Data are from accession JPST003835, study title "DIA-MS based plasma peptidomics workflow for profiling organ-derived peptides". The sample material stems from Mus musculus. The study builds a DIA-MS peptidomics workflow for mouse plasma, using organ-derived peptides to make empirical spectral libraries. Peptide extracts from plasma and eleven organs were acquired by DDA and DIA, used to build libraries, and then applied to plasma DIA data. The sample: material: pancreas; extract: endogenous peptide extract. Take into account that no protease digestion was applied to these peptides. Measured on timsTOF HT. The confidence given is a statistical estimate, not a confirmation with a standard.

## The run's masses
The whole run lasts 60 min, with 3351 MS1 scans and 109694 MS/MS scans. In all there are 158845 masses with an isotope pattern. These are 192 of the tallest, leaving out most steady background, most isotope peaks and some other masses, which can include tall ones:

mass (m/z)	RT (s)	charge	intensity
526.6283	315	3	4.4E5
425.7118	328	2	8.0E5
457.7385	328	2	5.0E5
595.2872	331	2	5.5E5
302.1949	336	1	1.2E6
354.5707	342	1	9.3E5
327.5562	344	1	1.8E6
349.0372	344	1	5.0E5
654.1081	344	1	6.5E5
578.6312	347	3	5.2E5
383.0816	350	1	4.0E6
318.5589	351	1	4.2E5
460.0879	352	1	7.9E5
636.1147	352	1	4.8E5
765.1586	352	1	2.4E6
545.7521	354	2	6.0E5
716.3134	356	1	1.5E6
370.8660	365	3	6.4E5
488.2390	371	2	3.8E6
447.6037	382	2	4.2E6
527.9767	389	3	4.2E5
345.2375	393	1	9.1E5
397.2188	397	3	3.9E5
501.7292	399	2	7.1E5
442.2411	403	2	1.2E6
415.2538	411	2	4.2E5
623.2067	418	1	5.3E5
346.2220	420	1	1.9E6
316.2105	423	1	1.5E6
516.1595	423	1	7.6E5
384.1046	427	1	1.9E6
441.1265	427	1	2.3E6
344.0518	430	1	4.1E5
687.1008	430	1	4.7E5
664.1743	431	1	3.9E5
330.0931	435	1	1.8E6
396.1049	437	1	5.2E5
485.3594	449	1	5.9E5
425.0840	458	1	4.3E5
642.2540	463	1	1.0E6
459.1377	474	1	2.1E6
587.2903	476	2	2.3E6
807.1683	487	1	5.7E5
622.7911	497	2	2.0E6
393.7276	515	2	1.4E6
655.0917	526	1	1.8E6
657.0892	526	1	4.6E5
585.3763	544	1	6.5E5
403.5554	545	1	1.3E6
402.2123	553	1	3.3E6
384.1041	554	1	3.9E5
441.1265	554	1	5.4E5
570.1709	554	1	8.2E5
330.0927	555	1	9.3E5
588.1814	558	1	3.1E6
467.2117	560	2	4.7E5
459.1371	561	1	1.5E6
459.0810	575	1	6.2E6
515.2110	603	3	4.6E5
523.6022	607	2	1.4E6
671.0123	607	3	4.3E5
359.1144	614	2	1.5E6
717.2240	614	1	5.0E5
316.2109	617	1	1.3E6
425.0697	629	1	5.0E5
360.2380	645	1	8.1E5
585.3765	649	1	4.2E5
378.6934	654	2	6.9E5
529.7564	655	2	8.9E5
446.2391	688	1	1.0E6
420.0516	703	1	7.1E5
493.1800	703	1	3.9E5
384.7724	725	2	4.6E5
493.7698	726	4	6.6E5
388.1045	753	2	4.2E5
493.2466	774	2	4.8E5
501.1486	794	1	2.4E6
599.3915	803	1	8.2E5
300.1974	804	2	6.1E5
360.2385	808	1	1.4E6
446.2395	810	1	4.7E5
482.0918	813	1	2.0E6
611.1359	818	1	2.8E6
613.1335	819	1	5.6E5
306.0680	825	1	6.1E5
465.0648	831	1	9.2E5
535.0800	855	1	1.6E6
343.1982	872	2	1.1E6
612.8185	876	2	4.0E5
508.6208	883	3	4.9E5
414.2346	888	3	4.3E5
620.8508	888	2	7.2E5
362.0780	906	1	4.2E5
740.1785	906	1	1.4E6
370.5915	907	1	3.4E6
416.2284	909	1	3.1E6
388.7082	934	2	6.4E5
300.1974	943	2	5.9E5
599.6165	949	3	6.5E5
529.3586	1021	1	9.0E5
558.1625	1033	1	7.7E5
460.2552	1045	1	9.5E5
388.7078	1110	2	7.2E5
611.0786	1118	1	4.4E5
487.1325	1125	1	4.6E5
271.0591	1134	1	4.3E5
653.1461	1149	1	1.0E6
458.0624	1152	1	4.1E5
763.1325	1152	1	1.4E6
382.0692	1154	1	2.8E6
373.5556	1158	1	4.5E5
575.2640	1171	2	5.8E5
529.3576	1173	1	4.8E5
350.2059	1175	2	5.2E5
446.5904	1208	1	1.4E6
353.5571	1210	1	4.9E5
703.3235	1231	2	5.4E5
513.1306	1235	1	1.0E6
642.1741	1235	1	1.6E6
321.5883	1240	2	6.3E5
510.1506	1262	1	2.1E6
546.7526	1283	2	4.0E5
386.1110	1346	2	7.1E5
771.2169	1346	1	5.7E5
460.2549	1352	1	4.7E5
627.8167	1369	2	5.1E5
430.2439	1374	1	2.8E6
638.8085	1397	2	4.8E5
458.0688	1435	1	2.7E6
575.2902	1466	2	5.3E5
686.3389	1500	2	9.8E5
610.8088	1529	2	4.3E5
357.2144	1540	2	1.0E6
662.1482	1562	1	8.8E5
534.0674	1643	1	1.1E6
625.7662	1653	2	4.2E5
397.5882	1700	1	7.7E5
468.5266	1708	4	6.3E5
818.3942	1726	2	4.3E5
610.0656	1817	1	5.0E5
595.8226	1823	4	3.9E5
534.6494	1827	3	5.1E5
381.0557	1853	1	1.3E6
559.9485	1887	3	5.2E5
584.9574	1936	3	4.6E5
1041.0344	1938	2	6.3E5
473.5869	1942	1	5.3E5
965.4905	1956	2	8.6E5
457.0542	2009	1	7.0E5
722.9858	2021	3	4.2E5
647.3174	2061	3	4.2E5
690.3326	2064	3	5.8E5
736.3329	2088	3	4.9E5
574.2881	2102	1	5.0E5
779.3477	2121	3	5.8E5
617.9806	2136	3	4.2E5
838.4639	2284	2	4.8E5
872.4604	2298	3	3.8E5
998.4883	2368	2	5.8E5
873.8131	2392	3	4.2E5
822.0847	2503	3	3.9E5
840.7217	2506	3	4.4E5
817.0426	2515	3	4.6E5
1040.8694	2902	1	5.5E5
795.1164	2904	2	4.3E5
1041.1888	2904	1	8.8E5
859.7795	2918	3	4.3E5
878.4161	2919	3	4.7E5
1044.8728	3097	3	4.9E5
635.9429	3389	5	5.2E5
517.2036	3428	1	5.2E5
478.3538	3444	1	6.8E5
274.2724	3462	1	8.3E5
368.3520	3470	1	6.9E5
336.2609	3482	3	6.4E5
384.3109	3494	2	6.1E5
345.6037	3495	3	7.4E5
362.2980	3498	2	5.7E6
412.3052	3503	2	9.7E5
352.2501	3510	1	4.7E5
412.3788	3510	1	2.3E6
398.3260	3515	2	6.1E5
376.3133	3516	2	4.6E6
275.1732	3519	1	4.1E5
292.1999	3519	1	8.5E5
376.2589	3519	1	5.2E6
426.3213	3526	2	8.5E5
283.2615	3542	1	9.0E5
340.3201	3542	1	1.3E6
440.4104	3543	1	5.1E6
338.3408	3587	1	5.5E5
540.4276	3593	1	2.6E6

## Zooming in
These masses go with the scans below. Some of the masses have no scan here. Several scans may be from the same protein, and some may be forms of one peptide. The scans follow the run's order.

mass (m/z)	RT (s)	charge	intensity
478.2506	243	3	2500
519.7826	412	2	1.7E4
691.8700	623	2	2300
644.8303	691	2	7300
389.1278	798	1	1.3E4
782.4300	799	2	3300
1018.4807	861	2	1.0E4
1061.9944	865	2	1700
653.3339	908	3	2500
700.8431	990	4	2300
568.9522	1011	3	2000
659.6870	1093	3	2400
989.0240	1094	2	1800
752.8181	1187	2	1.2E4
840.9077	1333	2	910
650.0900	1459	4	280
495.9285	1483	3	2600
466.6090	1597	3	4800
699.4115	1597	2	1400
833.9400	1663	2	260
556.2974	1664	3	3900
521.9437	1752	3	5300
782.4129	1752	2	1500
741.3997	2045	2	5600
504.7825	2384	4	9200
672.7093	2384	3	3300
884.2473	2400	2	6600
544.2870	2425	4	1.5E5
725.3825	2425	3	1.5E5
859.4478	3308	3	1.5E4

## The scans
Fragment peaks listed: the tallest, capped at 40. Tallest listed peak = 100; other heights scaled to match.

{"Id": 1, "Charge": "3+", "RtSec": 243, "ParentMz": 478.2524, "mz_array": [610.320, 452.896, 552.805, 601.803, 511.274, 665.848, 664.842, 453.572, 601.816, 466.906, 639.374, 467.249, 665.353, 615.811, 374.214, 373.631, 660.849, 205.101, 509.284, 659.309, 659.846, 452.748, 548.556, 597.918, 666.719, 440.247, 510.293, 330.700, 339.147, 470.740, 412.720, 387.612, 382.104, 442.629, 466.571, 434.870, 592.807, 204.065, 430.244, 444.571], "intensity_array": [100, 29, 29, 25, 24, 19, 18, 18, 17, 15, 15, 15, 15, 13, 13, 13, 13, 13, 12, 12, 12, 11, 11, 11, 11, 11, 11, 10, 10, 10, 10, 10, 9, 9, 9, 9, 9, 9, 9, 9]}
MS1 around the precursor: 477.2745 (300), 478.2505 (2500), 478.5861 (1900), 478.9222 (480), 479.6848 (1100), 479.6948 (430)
Explained peaks:
ion	m/z
y3	374.21
y4	511.27
y5	639.37
y7 2+	452.75
y8 2+	509.28
y9 2+	552.81
y10 2+	610.32
y11 2+	659.85
y10-NH3 2+	601.80
Top hit: NVDSLHQKHQRA (prob. 99%)
Protein: Disintegrin and metalloproteinase domain-containing protein 10 (Adam10, O35598)

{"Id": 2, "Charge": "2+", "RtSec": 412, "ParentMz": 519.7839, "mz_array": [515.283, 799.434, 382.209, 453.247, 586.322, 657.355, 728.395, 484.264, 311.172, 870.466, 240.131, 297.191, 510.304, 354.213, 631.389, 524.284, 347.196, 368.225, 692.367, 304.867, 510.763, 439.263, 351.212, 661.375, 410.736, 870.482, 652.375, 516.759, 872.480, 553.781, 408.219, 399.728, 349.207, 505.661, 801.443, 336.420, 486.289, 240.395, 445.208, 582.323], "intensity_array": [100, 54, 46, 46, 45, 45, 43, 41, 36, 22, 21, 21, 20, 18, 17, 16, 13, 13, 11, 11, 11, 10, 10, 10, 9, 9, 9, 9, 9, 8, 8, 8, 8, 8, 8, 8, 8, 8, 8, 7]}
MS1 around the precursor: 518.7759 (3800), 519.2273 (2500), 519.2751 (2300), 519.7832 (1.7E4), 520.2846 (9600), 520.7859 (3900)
Explained peaks:
ion	m/z
y3	347.20
y5	515.28
y6	586.32
y7	657.36
y8	728.40
y9	799.43
y10	870.47
y11 2+	484.26
b3	240.13
b4	311.17
b5	382.21
b6	453.25
b7	524.28
b9	692.37
b10 2+	410.74
a5	354.21
PAK internal	297.19
Top hit: APAAAAAPAKAE (prob. 99%)
Protein: Large ribosomal subunit protein uL10 (Rplp0, P14869)

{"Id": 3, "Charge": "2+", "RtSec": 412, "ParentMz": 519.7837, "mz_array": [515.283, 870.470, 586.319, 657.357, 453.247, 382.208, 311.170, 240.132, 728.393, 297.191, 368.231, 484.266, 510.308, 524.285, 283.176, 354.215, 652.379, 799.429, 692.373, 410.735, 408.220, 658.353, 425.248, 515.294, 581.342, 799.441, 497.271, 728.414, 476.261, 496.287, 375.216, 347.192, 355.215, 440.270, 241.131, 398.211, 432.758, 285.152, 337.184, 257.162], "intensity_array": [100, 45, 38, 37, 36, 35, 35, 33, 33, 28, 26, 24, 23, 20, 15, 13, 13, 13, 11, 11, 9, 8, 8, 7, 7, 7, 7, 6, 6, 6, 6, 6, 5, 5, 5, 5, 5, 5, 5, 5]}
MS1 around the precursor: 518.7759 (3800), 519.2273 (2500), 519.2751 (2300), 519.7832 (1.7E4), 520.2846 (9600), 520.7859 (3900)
Same precursor as scan 2 and at about the same time. The peaks in common include scan 2's y3, y5, y6, y7, y8, y9, y10 and y11 2+.
Explained peaks:
ion	m/z
y3	347.19
y5	515.28
y6	586.32
y7	657.36
y8	728.39
y9	799.43
y10	870.47
y11 2+	484.27
b3	240.13
b4	311.17
b5	382.21
b6	453.25
b7	524.29
b9	692.37
b10 2+	410.74
y5-H2O	497.27
y6-NH3 2+	285.15
a4	283.18
a5	354.22
a6	425.25
a7	496.29
PAK internal	297.19
APAK internal	368.23
Top hit: APAAAAAPAKAE (prob. 99%)
Protein: Large ribosomal subunit protein uL10 (Rplp0, P14869)

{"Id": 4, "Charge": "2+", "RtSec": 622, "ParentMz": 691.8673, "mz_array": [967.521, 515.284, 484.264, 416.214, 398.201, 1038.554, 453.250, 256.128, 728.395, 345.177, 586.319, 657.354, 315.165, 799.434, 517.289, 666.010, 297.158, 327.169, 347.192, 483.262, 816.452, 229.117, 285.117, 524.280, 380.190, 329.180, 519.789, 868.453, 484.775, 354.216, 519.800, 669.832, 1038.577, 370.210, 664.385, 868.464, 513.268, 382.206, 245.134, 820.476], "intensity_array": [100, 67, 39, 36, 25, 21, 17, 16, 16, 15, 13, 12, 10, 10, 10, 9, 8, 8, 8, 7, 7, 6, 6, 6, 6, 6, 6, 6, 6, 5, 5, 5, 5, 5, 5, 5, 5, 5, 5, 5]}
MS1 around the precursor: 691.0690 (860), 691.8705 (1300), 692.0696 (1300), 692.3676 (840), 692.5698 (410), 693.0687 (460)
Against scan 2, this peptide measures about 344.17 Da heavier. The peaks in common include scan 2's y3, y5, y6, y7, y8, y9 and y11 2+. Shifted by that mass: scan 2's b7 to 868.45 (b11 here).
Explained peaks:
ion	m/z
y3	347.19
y5	515.28
y6	586.32
y7	657.35
y8	728.40
y9	799.43
y11	967.52
y11 2+	484.26
y12	1038.55
y12 2+	519.79
b4	345.18
b5	416.21
b6	513.27
b11	868.45
y3-H2O	329.18
b3-H2O	256.13
b4-H2O	327.17
b5-H2O	398.20
PAAAA internal	382.21
Top hit: ATTAAPAAAAAPAKAE (prob. 99%)
Protein: Large ribosomal subunit protein uL10 (Rplp0, P14869)

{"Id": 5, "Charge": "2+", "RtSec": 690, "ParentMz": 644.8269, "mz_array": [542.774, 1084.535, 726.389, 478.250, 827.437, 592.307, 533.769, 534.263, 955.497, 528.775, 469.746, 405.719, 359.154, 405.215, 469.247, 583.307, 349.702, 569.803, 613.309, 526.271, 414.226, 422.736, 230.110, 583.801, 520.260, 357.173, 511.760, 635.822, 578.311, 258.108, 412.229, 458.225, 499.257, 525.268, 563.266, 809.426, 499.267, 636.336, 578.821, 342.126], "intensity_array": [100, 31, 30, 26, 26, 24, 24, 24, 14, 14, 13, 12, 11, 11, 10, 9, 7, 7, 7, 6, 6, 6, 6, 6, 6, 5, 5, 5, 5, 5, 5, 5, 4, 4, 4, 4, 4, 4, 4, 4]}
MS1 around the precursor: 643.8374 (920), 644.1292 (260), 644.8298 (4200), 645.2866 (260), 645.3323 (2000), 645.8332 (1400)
Explained peaks:
ion	m/z
y5	563.27
b4	412.23
b5	526.27
b6	613.31
b7	726.39
b8	827.44
b8 2+	414.23
b9	955.50
b9 2+	478.25
b10	1084.54
b10 2+	542.77
b11 2+	592.31
b8-H2O	809.43
b8-H2O 2+	405.22
b9-H2O 2+	469.25
b10-H2O 2+	533.77
b10-NH3 2+	534.26
b11-H2O 2+	583.31
b11-NH3 2+	583.80
precursor-H2O 2+	635.82
QE internal	258.11
TQE internal	359.15
TQEV internal	458.23
Top hit: SPARNSLTQEVS (prob. 99%)
Protein: Complement component receptor 1-like protein (Cr1l, Q64735)

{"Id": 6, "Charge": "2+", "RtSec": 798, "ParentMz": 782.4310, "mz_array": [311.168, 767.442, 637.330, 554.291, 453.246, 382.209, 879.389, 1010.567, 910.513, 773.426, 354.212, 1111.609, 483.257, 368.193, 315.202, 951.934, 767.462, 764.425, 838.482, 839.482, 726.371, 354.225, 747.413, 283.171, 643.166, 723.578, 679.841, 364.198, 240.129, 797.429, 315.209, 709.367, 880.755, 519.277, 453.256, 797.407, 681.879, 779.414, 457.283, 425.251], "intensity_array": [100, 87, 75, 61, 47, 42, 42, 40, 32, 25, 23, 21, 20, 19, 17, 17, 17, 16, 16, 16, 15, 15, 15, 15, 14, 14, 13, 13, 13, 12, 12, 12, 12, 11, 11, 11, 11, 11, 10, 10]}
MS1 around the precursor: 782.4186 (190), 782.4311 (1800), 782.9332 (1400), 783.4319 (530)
Explained peaks:
ion	m/z
y3	315.20
y5	457.28
y9	767.44
y10	838.48
y12	1010.57
y13	1111.61
b4	311.17
b5	382.21
b6	453.25
b7	554.29
b9	726.37
b10	797.41
b5-H2O	364.20
b8-H2O	637.33
b10-H2O	779.41
a5	354.21
a6	425.25
precursor-H2O 2+	773.43
PAAAAT internal	483.26
y10 isotope	839.48
Top hit: APAAAATTAAPAAAAAPAK (prob. 90%)
Protein: Large ribosomal subunit protein uL10 (Rplp0, P14869)

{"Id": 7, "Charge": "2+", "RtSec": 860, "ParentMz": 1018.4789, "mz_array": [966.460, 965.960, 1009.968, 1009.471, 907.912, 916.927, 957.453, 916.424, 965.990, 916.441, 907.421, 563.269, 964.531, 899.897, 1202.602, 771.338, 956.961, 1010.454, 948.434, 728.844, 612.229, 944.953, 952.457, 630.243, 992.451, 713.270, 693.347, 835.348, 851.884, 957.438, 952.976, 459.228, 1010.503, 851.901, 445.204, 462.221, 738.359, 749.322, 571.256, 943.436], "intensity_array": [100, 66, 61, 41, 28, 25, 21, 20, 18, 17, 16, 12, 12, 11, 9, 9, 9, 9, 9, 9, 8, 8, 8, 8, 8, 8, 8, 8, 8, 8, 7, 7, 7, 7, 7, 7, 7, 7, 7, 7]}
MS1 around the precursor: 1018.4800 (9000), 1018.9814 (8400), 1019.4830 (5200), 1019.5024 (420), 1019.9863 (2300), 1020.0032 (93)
Against scan 5, this peptide measures about 747.30 Da heavier. The peaks in common include scan 5's y5. Moved by the same mass, divided by the ion's charge: scan 5's b9 2+ to 851.90 (b16 2+ here), b10 2+ to 916.42 (b17 2+ here), b11 2+ to 965.96 (b18 2+ here).
Explained peaks:
ion	m/z
y4	462.22
y5	563.27
b8	835.35
b16 2+	851.90
b17 2+	916.42
b18 2+	965.96
b6-NH3	630.24
b14-NH3 2+	728.84
b17-H2O 2+	907.42
b17-NH3 2+	907.91
b18-H2O 2+	956.96
b18-NH3 2+	957.45
precursor-H2O 2+	1009.47
precursor-NH3 2+	1009.97
b17 2+ isotope	916.93
b18 2+ isotope	966.46
Top hit: QENSSTTSPARNSLTQEVS (prob. 90%)
Protein: Complement component receptor 1-like protein (Cr1l, Q64735)

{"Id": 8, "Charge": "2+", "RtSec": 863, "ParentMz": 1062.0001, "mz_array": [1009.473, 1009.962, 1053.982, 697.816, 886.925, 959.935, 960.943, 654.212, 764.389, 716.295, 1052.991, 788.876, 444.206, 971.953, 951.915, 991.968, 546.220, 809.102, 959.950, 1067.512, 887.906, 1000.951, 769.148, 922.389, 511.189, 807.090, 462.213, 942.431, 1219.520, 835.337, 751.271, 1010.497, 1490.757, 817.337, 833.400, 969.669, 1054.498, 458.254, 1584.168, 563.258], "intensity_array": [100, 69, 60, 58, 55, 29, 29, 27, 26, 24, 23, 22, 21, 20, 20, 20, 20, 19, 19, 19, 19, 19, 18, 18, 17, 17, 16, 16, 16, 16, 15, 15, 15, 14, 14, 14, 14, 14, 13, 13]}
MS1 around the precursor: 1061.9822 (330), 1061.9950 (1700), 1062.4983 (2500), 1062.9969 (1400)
Compared with scan 7, this peptide measures about 87.04 Da heavier. The peaks in common include that scan's y4 and y5. Moved by the same mass, divided by the ion's charge: scan 7's b8 to 922.39 (b9 here), b17 2+ to 959.94 (b18 2+ here), b18 2+ to 1009.47 (b19 2+ here).
Explained peaks:
ion	m/z
y4	462.21
y5	563.26
y14	1490.76
b5	546.22
b8	835.34
b9	922.39
b18 2+	959.94
b19 2+	1009.47
y4-H2O	444.21
y19-NH3 2+	1009.96
b7-H2O	716.30
b8-H2O	817.34
b19-NH3 2+	1000.95
precursor-H2O 2+	1052.99
Top hit: SQENSSTTSPARNSLTQEVS (prob. 90%)
Protein: Complement component receptor 1-like protein (Cr1l, Q64735)

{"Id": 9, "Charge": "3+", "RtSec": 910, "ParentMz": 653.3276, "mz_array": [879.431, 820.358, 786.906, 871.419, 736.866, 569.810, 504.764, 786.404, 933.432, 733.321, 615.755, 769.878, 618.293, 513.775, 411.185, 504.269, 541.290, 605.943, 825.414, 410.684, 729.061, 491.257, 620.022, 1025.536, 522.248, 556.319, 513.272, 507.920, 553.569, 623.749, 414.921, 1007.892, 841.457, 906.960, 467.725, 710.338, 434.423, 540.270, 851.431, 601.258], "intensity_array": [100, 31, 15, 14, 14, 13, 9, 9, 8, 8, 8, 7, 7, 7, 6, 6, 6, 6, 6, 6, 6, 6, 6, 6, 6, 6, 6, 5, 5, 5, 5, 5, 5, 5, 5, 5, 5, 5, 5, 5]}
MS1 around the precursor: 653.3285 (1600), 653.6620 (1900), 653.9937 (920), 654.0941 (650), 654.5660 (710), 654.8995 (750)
Explained peaks:
ion	m/z
y5	618.29
y6	733.32
y7	820.36
y7 2+	410.68
y8	933.43
y13 2+	736.87
y14 2+	786.40
y16 2+	879.43
b10	1025.54
b10 2+	513.27
b11 2+	569.81
y5-NH3	601.26
y9-H2O 2+	522.25
b10-H2O 2+	504.27
b10-NH3 2+	504.76
y7 2+ isotope	411.19
b10 2+ isotope	513.78
y14 2+ isotope	786.91
Top hit: SLGEVRTPGQLSDNNSRQ (prob. 90%)
Protein: Vacuolar protein sorting-associated protein 26B (Vps26b, Q8C0E2)

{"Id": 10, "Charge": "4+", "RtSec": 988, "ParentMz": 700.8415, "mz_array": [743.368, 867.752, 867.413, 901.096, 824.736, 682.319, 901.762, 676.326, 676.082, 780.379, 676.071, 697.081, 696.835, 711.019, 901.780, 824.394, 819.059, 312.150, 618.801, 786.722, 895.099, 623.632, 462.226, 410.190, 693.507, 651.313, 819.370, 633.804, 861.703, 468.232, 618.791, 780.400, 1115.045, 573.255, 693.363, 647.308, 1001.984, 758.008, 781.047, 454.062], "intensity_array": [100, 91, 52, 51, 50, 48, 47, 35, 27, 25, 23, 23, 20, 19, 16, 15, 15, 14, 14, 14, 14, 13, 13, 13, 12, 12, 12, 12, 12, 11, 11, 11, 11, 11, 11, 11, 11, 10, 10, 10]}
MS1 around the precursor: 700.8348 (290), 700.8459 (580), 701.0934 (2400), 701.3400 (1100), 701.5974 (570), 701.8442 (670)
Explained peaks:
ion	m/z
y6	682.32
y7	819.37
y7 2+	410.19
y17 2+	1001.98
y18 3+	711.02
y19 3+	743.37
y21 3+	824.39
y22 3+	867.41
y23 3+	901.10
y23 4+	676.07
b5	573.26
b16 3+	623.63
b3-H2O	312.15
y23 4+ isotope	676.33
y22 3+ isotope	867.75
Top hit: VTEDQPQGHLQRYSTQIHSFREGS (prob. 90%)
Protein: Class A basic helix-loop-helix protein 15 (Bhlha15, Q9QYC3)

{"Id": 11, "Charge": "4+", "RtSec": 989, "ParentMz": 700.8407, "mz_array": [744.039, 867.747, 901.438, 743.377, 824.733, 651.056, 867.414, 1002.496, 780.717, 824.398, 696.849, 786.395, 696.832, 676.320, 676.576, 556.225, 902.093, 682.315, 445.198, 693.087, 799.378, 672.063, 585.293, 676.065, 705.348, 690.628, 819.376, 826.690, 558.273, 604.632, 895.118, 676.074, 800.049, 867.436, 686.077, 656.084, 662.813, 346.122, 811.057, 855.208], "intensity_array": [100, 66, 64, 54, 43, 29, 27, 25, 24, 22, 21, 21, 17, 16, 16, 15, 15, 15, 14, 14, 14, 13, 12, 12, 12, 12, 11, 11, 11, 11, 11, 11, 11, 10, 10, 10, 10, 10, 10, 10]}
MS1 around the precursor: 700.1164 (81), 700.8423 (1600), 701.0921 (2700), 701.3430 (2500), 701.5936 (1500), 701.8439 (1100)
The same precursor as scan 10 and at about the same time. Shared peaks include scan 10's y6, y7, y19 3+, y21 3+, y22 3+ and y23 4+.
Explained peaks:
ion	m/z
y6	682.32
y7	819.38
y19 3+	743.38
y21 3+	824.40
y22 3+	867.41
y23 4+	676.07
b4	445.20
b5-NH3	556.23
y23 4+ isotope	676.32
y23 4+ 2nd isotope	676.58
y21 3+ isotope	824.73
y22 3+ isotope	867.75
Top hit: VTEDQPQGHLQRYSTQIHSFREGS (prob. 90%)
Protein: Class A basic helix-loop-helix protein 15 (Bhlha15, Q9QYC3)

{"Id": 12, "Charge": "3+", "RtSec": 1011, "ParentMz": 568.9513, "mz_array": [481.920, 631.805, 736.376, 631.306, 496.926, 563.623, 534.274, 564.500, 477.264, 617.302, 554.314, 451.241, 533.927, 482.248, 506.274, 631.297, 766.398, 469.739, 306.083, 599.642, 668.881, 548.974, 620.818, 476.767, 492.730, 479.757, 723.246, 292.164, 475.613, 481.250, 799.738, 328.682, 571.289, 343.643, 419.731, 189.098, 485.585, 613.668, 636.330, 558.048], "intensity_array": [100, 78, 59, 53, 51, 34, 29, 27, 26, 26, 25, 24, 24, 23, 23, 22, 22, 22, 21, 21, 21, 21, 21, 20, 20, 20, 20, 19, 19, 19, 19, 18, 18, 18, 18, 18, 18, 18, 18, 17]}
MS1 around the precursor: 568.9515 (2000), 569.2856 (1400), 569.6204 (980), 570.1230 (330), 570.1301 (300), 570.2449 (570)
Explained peaks:
ion	m/z
y7 2+	419.73
y11 2+	620.82
y13 2+	766.40
b10 2+	631.31
b12 2+	736.38
b10 2+ isotope	631.81
Top hit: [Acetyl]-MYKSVSETRHPLQS (prob. 90%)
Protein: TBC1 domain family member 5 (Tbc1d5, Q80XQ2)

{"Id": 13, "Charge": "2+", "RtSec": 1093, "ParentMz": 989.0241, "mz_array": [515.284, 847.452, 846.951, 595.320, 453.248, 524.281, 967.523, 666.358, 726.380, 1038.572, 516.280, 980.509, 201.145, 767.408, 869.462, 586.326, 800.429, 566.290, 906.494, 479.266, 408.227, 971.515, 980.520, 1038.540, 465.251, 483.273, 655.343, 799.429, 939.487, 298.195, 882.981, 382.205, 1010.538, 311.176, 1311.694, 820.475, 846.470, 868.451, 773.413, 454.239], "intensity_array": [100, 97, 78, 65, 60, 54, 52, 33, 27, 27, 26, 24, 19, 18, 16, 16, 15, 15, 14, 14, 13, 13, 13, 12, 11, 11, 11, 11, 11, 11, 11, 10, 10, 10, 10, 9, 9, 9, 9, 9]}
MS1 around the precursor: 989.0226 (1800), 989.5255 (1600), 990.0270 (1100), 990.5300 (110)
Against scan 4, the neutral mass is about 594.31 Da heavier. Recurring here: scan 4's y5, y6, y9, y11 and y12. Moved by the same mass: that scan's b4 to 939.49 (b12 here), b5 to 1010.54 (b13 here).
Explained peaks:
ion	m/z
y5	515.28
y6	586.33
y9	799.43
y11	967.52
y12	1038.57
y15	1311.69
y20 2+	846.95
b5	382.21
b6	453.25
b7	524.28
b8	595.32
b9	666.36
b10	767.41
b11	868.45
b12	939.49
b13	1010.54
b23-H2O 2+	906.49
precursor-NH3 2+	980.51
y20 2+ isotope	847.45
Top hit: AAAAPAAAATTAAPAAAAAPAKAE (prob. 99%)
Protein: Large ribosomal subunit protein uL10 (Rplp0, P14869)

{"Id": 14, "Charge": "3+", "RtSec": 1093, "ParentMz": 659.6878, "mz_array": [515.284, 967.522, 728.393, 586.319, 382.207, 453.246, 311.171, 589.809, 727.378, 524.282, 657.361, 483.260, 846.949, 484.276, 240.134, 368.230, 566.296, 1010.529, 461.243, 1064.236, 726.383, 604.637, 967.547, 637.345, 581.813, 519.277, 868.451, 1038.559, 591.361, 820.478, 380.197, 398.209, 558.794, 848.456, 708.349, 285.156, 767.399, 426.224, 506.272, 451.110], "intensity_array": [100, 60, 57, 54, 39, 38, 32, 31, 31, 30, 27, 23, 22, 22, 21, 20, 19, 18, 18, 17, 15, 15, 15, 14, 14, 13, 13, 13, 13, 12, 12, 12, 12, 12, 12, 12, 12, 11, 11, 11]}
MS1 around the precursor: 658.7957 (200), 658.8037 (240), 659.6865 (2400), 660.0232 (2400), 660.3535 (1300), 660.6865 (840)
Same neutral mass as scan 13, at another charge and at about the same time. Shared peaks include scan 13's b10, b11, b13, y5, y6, y11, y12 and y20 2+.
Explained peaks:
ion	m/z
y5	515.28
y6	586.32
y7	657.36
y8	728.39
y11	967.52
y12	1038.56
y17 2+	727.38
y20 2+	846.95
b4	285.16
b5	382.21
b6	453.25
b7	524.28
b10	767.40
b11	868.45
b13	1010.53
b7-H2O	506.27
AAP internal	240.13
AAAP internal	311.17
APAK internal	368.23
Top hit: AAAAPAAAATTAAPAAAAAPAKAE (prob. 99%)
Protein: Large ribosomal subunit protein uL10 (Rplp0, P14869)

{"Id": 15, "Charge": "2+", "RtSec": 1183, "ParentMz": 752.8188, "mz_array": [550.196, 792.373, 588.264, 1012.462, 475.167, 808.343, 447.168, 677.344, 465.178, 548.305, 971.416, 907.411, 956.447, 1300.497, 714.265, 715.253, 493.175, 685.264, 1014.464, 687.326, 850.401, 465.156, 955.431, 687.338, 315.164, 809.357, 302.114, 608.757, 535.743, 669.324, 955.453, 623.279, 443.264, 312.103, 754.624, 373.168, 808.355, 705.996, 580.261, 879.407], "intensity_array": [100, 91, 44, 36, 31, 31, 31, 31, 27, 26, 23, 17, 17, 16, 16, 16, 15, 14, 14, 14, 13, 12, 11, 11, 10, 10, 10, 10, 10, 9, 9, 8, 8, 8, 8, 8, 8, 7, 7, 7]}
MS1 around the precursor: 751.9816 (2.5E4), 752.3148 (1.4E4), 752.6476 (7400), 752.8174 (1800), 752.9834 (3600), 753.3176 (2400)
Explained peaks:
ion	m/z
y6	548.31
y7	677.34
y8	792.37
y9	955.43
y10	1012.46
y11 2+	588.26
b4	493.18
b5	550.20
b12	1300.50
y4-H2O	315.16
b3-H2O	312.10
b4-H2O	475.17
a3	302.11
a4	465.18
Top hit: [Gln->pyro-Glu]-QMSYGYDEKSAGVS (prob. 99%)
Protein: Collagen alpha-1(I) chain (Col1a1, P11087)

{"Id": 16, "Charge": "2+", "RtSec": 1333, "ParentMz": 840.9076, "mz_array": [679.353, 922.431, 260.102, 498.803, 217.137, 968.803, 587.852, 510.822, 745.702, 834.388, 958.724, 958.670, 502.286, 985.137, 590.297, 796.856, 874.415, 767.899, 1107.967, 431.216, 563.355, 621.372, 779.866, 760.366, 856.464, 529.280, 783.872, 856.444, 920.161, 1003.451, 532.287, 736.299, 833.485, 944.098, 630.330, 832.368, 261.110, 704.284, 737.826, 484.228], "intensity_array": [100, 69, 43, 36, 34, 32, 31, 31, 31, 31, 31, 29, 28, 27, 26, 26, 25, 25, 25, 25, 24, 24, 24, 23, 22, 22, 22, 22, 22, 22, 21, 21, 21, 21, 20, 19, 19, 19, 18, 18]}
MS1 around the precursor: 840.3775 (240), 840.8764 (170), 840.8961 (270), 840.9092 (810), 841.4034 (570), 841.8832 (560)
Explained peaks:
ion	m/z
y6	679.35
y8	922.43
b3	260.10
b6	529.28
b7	630.33
b9	874.42
Top hit: GAMLGVTEDQPQGHLQ (prob. 90%)
Protein: Class A basic helix-loop-helix protein 15 (Bhlha15, Q9QYC3)

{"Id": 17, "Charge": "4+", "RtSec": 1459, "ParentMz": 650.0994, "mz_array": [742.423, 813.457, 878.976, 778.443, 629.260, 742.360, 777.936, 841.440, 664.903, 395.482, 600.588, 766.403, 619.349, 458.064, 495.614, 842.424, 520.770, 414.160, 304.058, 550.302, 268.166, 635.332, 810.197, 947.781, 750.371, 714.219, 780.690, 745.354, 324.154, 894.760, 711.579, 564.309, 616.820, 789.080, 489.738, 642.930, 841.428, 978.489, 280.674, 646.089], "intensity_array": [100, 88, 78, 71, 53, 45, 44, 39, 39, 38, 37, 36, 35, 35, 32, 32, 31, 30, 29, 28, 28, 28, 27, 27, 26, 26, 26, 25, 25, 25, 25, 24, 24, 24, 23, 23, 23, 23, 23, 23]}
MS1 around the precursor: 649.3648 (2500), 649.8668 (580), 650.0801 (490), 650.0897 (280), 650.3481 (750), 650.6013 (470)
Explained peaks:
ion	m/z
y14 2+	742.42
y15 2+	777.94
y16 2+	813.46
y17 2+	878.98
y18 3+	619.35
b5	629.26
b6	742.36
b7	841.43
y15 2+ isotope	778.44
Top hit: [Acetyl]-MRPDSLVMAAPEGSLRKRKVGGAE (prob. 90%)
Protein: Lipase maturation factor 1 (Lmf1, Q3U3R4)

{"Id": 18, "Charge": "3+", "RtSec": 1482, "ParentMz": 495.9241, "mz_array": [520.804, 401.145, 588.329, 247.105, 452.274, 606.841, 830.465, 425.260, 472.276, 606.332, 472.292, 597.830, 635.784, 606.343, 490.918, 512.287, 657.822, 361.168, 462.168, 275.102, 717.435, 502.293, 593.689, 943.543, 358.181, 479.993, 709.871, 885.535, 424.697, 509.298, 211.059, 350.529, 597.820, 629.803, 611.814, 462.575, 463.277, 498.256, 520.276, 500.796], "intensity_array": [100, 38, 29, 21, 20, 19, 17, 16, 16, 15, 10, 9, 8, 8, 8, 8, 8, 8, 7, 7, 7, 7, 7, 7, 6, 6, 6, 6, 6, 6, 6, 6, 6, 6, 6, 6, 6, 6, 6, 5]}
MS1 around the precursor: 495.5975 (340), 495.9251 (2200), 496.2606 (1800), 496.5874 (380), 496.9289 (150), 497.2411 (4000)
Explained peaks:
ion	m/z
y3	425.26
y4	588.33
y6	830.47
y7	943.54
y7 2+	472.28
y8 2+	520.80
y10 2+	606.33
b2	275.10
y8-NH3 2+	512.29
y10-NH3 2+	597.82
a2	247.11
Top hit: [Gln->pyro-Glu]-QYGNPLNKYIRH (prob. 99%)
Protein: Disintegrin and metalloproteinase domain-containing protein 10 (Adam10, O35598)

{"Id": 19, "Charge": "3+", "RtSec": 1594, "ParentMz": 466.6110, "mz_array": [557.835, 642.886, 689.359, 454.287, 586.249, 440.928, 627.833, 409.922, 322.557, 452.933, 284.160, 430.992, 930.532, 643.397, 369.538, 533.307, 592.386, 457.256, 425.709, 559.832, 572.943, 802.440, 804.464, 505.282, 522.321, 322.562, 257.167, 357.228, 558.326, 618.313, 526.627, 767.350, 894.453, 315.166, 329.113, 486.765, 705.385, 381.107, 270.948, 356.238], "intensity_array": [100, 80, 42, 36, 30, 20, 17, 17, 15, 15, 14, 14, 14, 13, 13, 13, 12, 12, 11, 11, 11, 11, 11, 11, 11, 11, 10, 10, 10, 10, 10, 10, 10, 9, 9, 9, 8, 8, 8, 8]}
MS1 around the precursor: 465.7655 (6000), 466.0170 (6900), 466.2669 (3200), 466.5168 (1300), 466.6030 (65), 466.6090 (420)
Explained peaks:
ion	m/z
y5	618.31
y6	689.36
y7	802.44
y8	930.53
y9 2+	522.32
y10 2+	557.84
y11 3+	409.92
y12 2+	642.89
b3	284.16
y8-NH3 2+	457.26
AKD internal	315.17
Top hit: [Acetyl]-AGIAIKLAKDREA (prob. 99%)
Protein: Calpain-2 catalytic subunit (Capn2, O08529)

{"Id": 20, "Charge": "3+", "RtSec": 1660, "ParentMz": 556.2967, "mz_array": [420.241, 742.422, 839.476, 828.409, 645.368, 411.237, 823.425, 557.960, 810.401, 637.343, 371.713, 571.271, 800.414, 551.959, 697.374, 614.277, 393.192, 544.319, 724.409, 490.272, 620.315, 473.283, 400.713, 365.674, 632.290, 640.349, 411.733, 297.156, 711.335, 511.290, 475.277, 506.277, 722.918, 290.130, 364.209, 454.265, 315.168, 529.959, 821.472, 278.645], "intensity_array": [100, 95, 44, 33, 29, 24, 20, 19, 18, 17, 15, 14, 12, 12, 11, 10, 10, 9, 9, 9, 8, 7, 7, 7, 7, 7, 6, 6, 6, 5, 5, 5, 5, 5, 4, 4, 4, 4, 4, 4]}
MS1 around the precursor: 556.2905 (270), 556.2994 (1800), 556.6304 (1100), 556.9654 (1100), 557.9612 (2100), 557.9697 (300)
Explained peaks:
ion	m/z
y4	473.28
y5	544.32
y6	645.37
y7	742.42
y7 2+	371.71
y8	839.48
y8 2+	420.24
b5	632.29
b7	828.41
y7-H2O	724.41
y8-H2O	821.47
y8-H2O 2+	411.24
b5-H2O	614.28
b6-H2O	711.34
b7-H2O	810.40
a7	800.41
Top hit: EKWMGPVPPTANARL (prob. 90%)
Protein: Glutathione S-transferase kappa 1 (Gstk1, Q9DCM2)

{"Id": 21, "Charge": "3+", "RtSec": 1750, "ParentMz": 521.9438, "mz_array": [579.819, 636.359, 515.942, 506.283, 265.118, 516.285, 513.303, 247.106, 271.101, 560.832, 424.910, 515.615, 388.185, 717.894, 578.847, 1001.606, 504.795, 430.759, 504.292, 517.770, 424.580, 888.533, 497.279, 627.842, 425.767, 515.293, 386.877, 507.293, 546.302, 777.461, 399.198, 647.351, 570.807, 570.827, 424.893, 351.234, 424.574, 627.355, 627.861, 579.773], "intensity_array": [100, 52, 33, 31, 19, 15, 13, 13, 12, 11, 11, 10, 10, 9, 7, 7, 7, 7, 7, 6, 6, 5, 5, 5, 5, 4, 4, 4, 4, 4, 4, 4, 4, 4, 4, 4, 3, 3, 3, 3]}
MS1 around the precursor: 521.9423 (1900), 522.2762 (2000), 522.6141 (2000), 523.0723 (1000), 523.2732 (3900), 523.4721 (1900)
Explained peaks:
ion	m/z
y2	271.10
y3	399.20
y8 2+	506.28
y9 2+	579.82
y9 3+	386.88
y10 2+	636.36
y10 3+	424.57
y11 2+	717.89
b10 2+	647.35
y8-H2O 2+	497.28
y9-H2O 2+	570.81
y10-H2O 2+	627.36
y10-NH3 2+	627.84
b3-H2O	388.19
b8-H2O 2+	517.77
a2	265.12
precursor-H2O 3+	515.94
LFER internal	546.30
y10-H2O 2+ isotope	627.86
Top hit: EYLFERLTLKHD (prob. 99%)
Protein: Ferritin light chain 1 (Ftl1, P29391)

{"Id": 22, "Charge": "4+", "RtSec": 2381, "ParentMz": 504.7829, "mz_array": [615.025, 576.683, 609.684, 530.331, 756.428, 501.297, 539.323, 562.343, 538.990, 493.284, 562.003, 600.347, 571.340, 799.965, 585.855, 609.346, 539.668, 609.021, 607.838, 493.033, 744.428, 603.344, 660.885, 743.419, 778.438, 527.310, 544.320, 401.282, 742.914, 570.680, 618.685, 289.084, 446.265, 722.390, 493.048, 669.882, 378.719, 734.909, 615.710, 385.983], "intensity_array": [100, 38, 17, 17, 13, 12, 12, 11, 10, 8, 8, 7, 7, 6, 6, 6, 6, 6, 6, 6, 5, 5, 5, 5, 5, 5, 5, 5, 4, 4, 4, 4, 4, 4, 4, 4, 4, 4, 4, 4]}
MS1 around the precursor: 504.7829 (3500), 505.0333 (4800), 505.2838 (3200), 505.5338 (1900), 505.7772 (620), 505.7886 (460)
Explained peaks:
ion	m/z
y3	401.28
y4	530.33
y6	756.43
y6 2+	378.72
y8 2+	493.28
y9 2+	571.34
y12 3+	501.30
y13 3+	538.99
y14 3+	576.68
y15 3+	615.03
b2	289.08
y9-H2O 2+	562.34
y12-NH3 2+	742.91
y13 3+ isotope	539.32
y12-NH3 2+ isotope	743.42
Top hit: [Acetyl]-MDLLFGRRKTPEELLR (prob. 99%)
Protein: Charged multivesicular body protein 2a (Chmp2a, Q9DB34)

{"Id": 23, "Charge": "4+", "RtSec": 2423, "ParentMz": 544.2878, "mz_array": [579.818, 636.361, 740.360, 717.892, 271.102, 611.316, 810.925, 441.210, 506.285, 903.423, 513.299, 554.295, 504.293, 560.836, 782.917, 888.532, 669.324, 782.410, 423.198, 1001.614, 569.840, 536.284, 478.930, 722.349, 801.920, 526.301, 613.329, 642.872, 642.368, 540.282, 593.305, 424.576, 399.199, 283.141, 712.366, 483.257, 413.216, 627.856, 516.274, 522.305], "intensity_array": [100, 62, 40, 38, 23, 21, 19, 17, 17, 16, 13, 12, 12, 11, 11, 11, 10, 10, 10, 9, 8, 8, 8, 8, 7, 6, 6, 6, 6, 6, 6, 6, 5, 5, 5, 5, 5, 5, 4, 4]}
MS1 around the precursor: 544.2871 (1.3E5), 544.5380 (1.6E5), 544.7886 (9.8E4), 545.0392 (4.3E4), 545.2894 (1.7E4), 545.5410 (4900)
Against scan 21, the neutral mass is about 610.31 Da heavier. Shared peaks include that scan's y2, y3, y8 2+, y9 2+, y10 2+, y10 3+ and y11 2+.
Explained peaks:
ion	m/z
y2	271.10
y3	399.20
y5	613.33
y8 2+	506.29
y9 2+	579.82
y10 2+	636.36
y10 3+	424.58
y11 2+	717.89
y11 3+	478.93
y12 2+	782.41
y13 2+	810.93
b5	441.21
b6	554.30
b7	611.32
b8	740.36
b9	903.42
y13-H2O 2+	801.92
b5-H2O	423.20
b6-H2O	536.28
b7-H2O	593.31
b8-H2O	722.35
a5	413.22
a6	526.30
a8	712.37
PQG internal	283.14
PQGSL internal	483.26
PQGSLG internal	540.28
y12 2+ isotope	782.92
Top hit: APQGSLGEYLFERLTLKHD (prob. 95%)
Protein: Ferritin light chain 1 (Ftl1, P29391)

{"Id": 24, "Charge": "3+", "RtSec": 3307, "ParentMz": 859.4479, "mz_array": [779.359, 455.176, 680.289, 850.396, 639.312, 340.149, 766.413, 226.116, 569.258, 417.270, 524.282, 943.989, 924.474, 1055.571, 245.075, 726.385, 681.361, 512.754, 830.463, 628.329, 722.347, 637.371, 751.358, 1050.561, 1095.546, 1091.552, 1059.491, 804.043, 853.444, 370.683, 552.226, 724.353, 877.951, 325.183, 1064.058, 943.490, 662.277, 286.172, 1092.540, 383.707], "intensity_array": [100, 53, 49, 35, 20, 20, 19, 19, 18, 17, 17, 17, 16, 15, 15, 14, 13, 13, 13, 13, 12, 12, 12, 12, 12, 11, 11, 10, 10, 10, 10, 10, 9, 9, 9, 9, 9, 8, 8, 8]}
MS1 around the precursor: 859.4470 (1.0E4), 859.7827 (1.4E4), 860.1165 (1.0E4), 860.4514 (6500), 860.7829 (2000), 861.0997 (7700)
Explained peaks:
ion	m/z
y17 2+	924.47
y2-NH3	245.08
precursor-H2O 3+	853.44
Top hit: QARKNMTVKNRGKRKADASSSQD (prob. 30%); or something else (prob. 70%)

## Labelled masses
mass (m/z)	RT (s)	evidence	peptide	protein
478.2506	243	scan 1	NVDSLHQKHQRA	Adam10
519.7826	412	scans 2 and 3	APAAAAAPAKAE	Rplp0
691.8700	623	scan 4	ATTAAPAAAAAPAKAE	Rplp0
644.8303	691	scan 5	SPARNSLTQEVS	Cr1l
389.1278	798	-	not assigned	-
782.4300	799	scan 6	APAAAATTAAPAAAAAPAK	Rplp0
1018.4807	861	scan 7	QENSSTTSPARNSLTQEVS	Cr1l
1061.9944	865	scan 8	SQENSSTTSPARNSLTQEVS	Cr1l
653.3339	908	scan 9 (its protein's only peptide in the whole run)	SLGEVRTPGQLSDNNSRQ	Vps26b (rests on one peptide)
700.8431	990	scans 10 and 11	VTEDQPQGHLQRYSTQIHSFREGS	Bhlha15
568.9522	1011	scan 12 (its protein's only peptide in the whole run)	[Acetyl]-MYKSVSETRHPLQS	Tbc1d5 (rests on one peptide)
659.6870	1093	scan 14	AAAAPAAAATTAAPAAAAAPAKAE	Rplp0
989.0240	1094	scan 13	AAAAPAAAATTAAPAAAAAPAKAE	Rplp0
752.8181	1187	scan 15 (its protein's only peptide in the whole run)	[Gln->pyro-Glu]-QMSYGYDEKSAGVS	Col1a1 (rests on one peptide)
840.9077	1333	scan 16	GAMLGVTEDQPQGHLQ	Bhlha15
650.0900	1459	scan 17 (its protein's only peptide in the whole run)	[Acetyl]-MRPDSLVMAAPEGSLRKRKVGGAE	Lmf1 (rests on one peptide)
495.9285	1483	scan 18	[Gln->pyro-Glu]-QYGNPLNKYIRH	Adam10
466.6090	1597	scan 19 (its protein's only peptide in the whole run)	[Acetyl]-AGIAIKLAKDREA	Capn2 (rests on one peptide)
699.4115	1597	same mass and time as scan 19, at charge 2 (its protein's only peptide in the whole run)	[Acetyl]-AGIAIKLAKDREA	Capn2 (rests on one peptide)
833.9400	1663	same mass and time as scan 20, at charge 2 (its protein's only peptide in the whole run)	EKWMGPVPPTANARL	Gstk1 (rests on one peptide)
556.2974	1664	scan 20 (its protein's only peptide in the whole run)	EKWMGPVPPTANARL	Gstk1 (rests on one peptide)
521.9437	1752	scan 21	EYLFERLTLKHD	Ftl1
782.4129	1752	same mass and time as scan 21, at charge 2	EYLFERLTLKHD	Ftl1
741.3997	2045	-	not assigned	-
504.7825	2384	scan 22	[Acetyl]-MDLLFGRRKTPEELLR	Chmp2a
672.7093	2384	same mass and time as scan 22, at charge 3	[Acetyl]-MDLLFGRRKTPEELLR	Chmp2a
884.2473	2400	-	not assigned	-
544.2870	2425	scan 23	APQGSLGEYLFERLTLKHD	Ftl1
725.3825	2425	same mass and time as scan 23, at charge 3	APQGSLGEYLFERLTLKHD	Ftl1
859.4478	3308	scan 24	QARKNMTVKNRGKRKADASSSQD (only a guess)	-

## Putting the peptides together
- Scans 1 and 18: 2 peptides of Disintegrin and metalloproteinase domain-containing protein 10 (Adam10, O35598). These scans cover residues 20-31 and 38-49 of its 749 residues.
- Scans 2, 3, 4, 6, 13 and 14: 4 peptides of Large ribosomal subunit protein uL10 (Rplp0, P14869). These scans cover residues 276-299 of its 317 residues.
- Scans 5, 7 and 8: 3 peptides of Complement component receptor 1-like protein (Cr1l, Q64735). These scans cover residues 464-483 of its 483 residues.
- Scans 10, 11 and 16: 2 peptides of Class A basic helix-loop-helix protein 15 (Bhlha15, Q9QYC3). These scans cover residues 169-197 of its 197 residues.
- Scans 21 and 23: 2 peptides of Ferritin light chain 1 (Ftl1, P29391). These scans cover residues 165-183 of its 183 residues.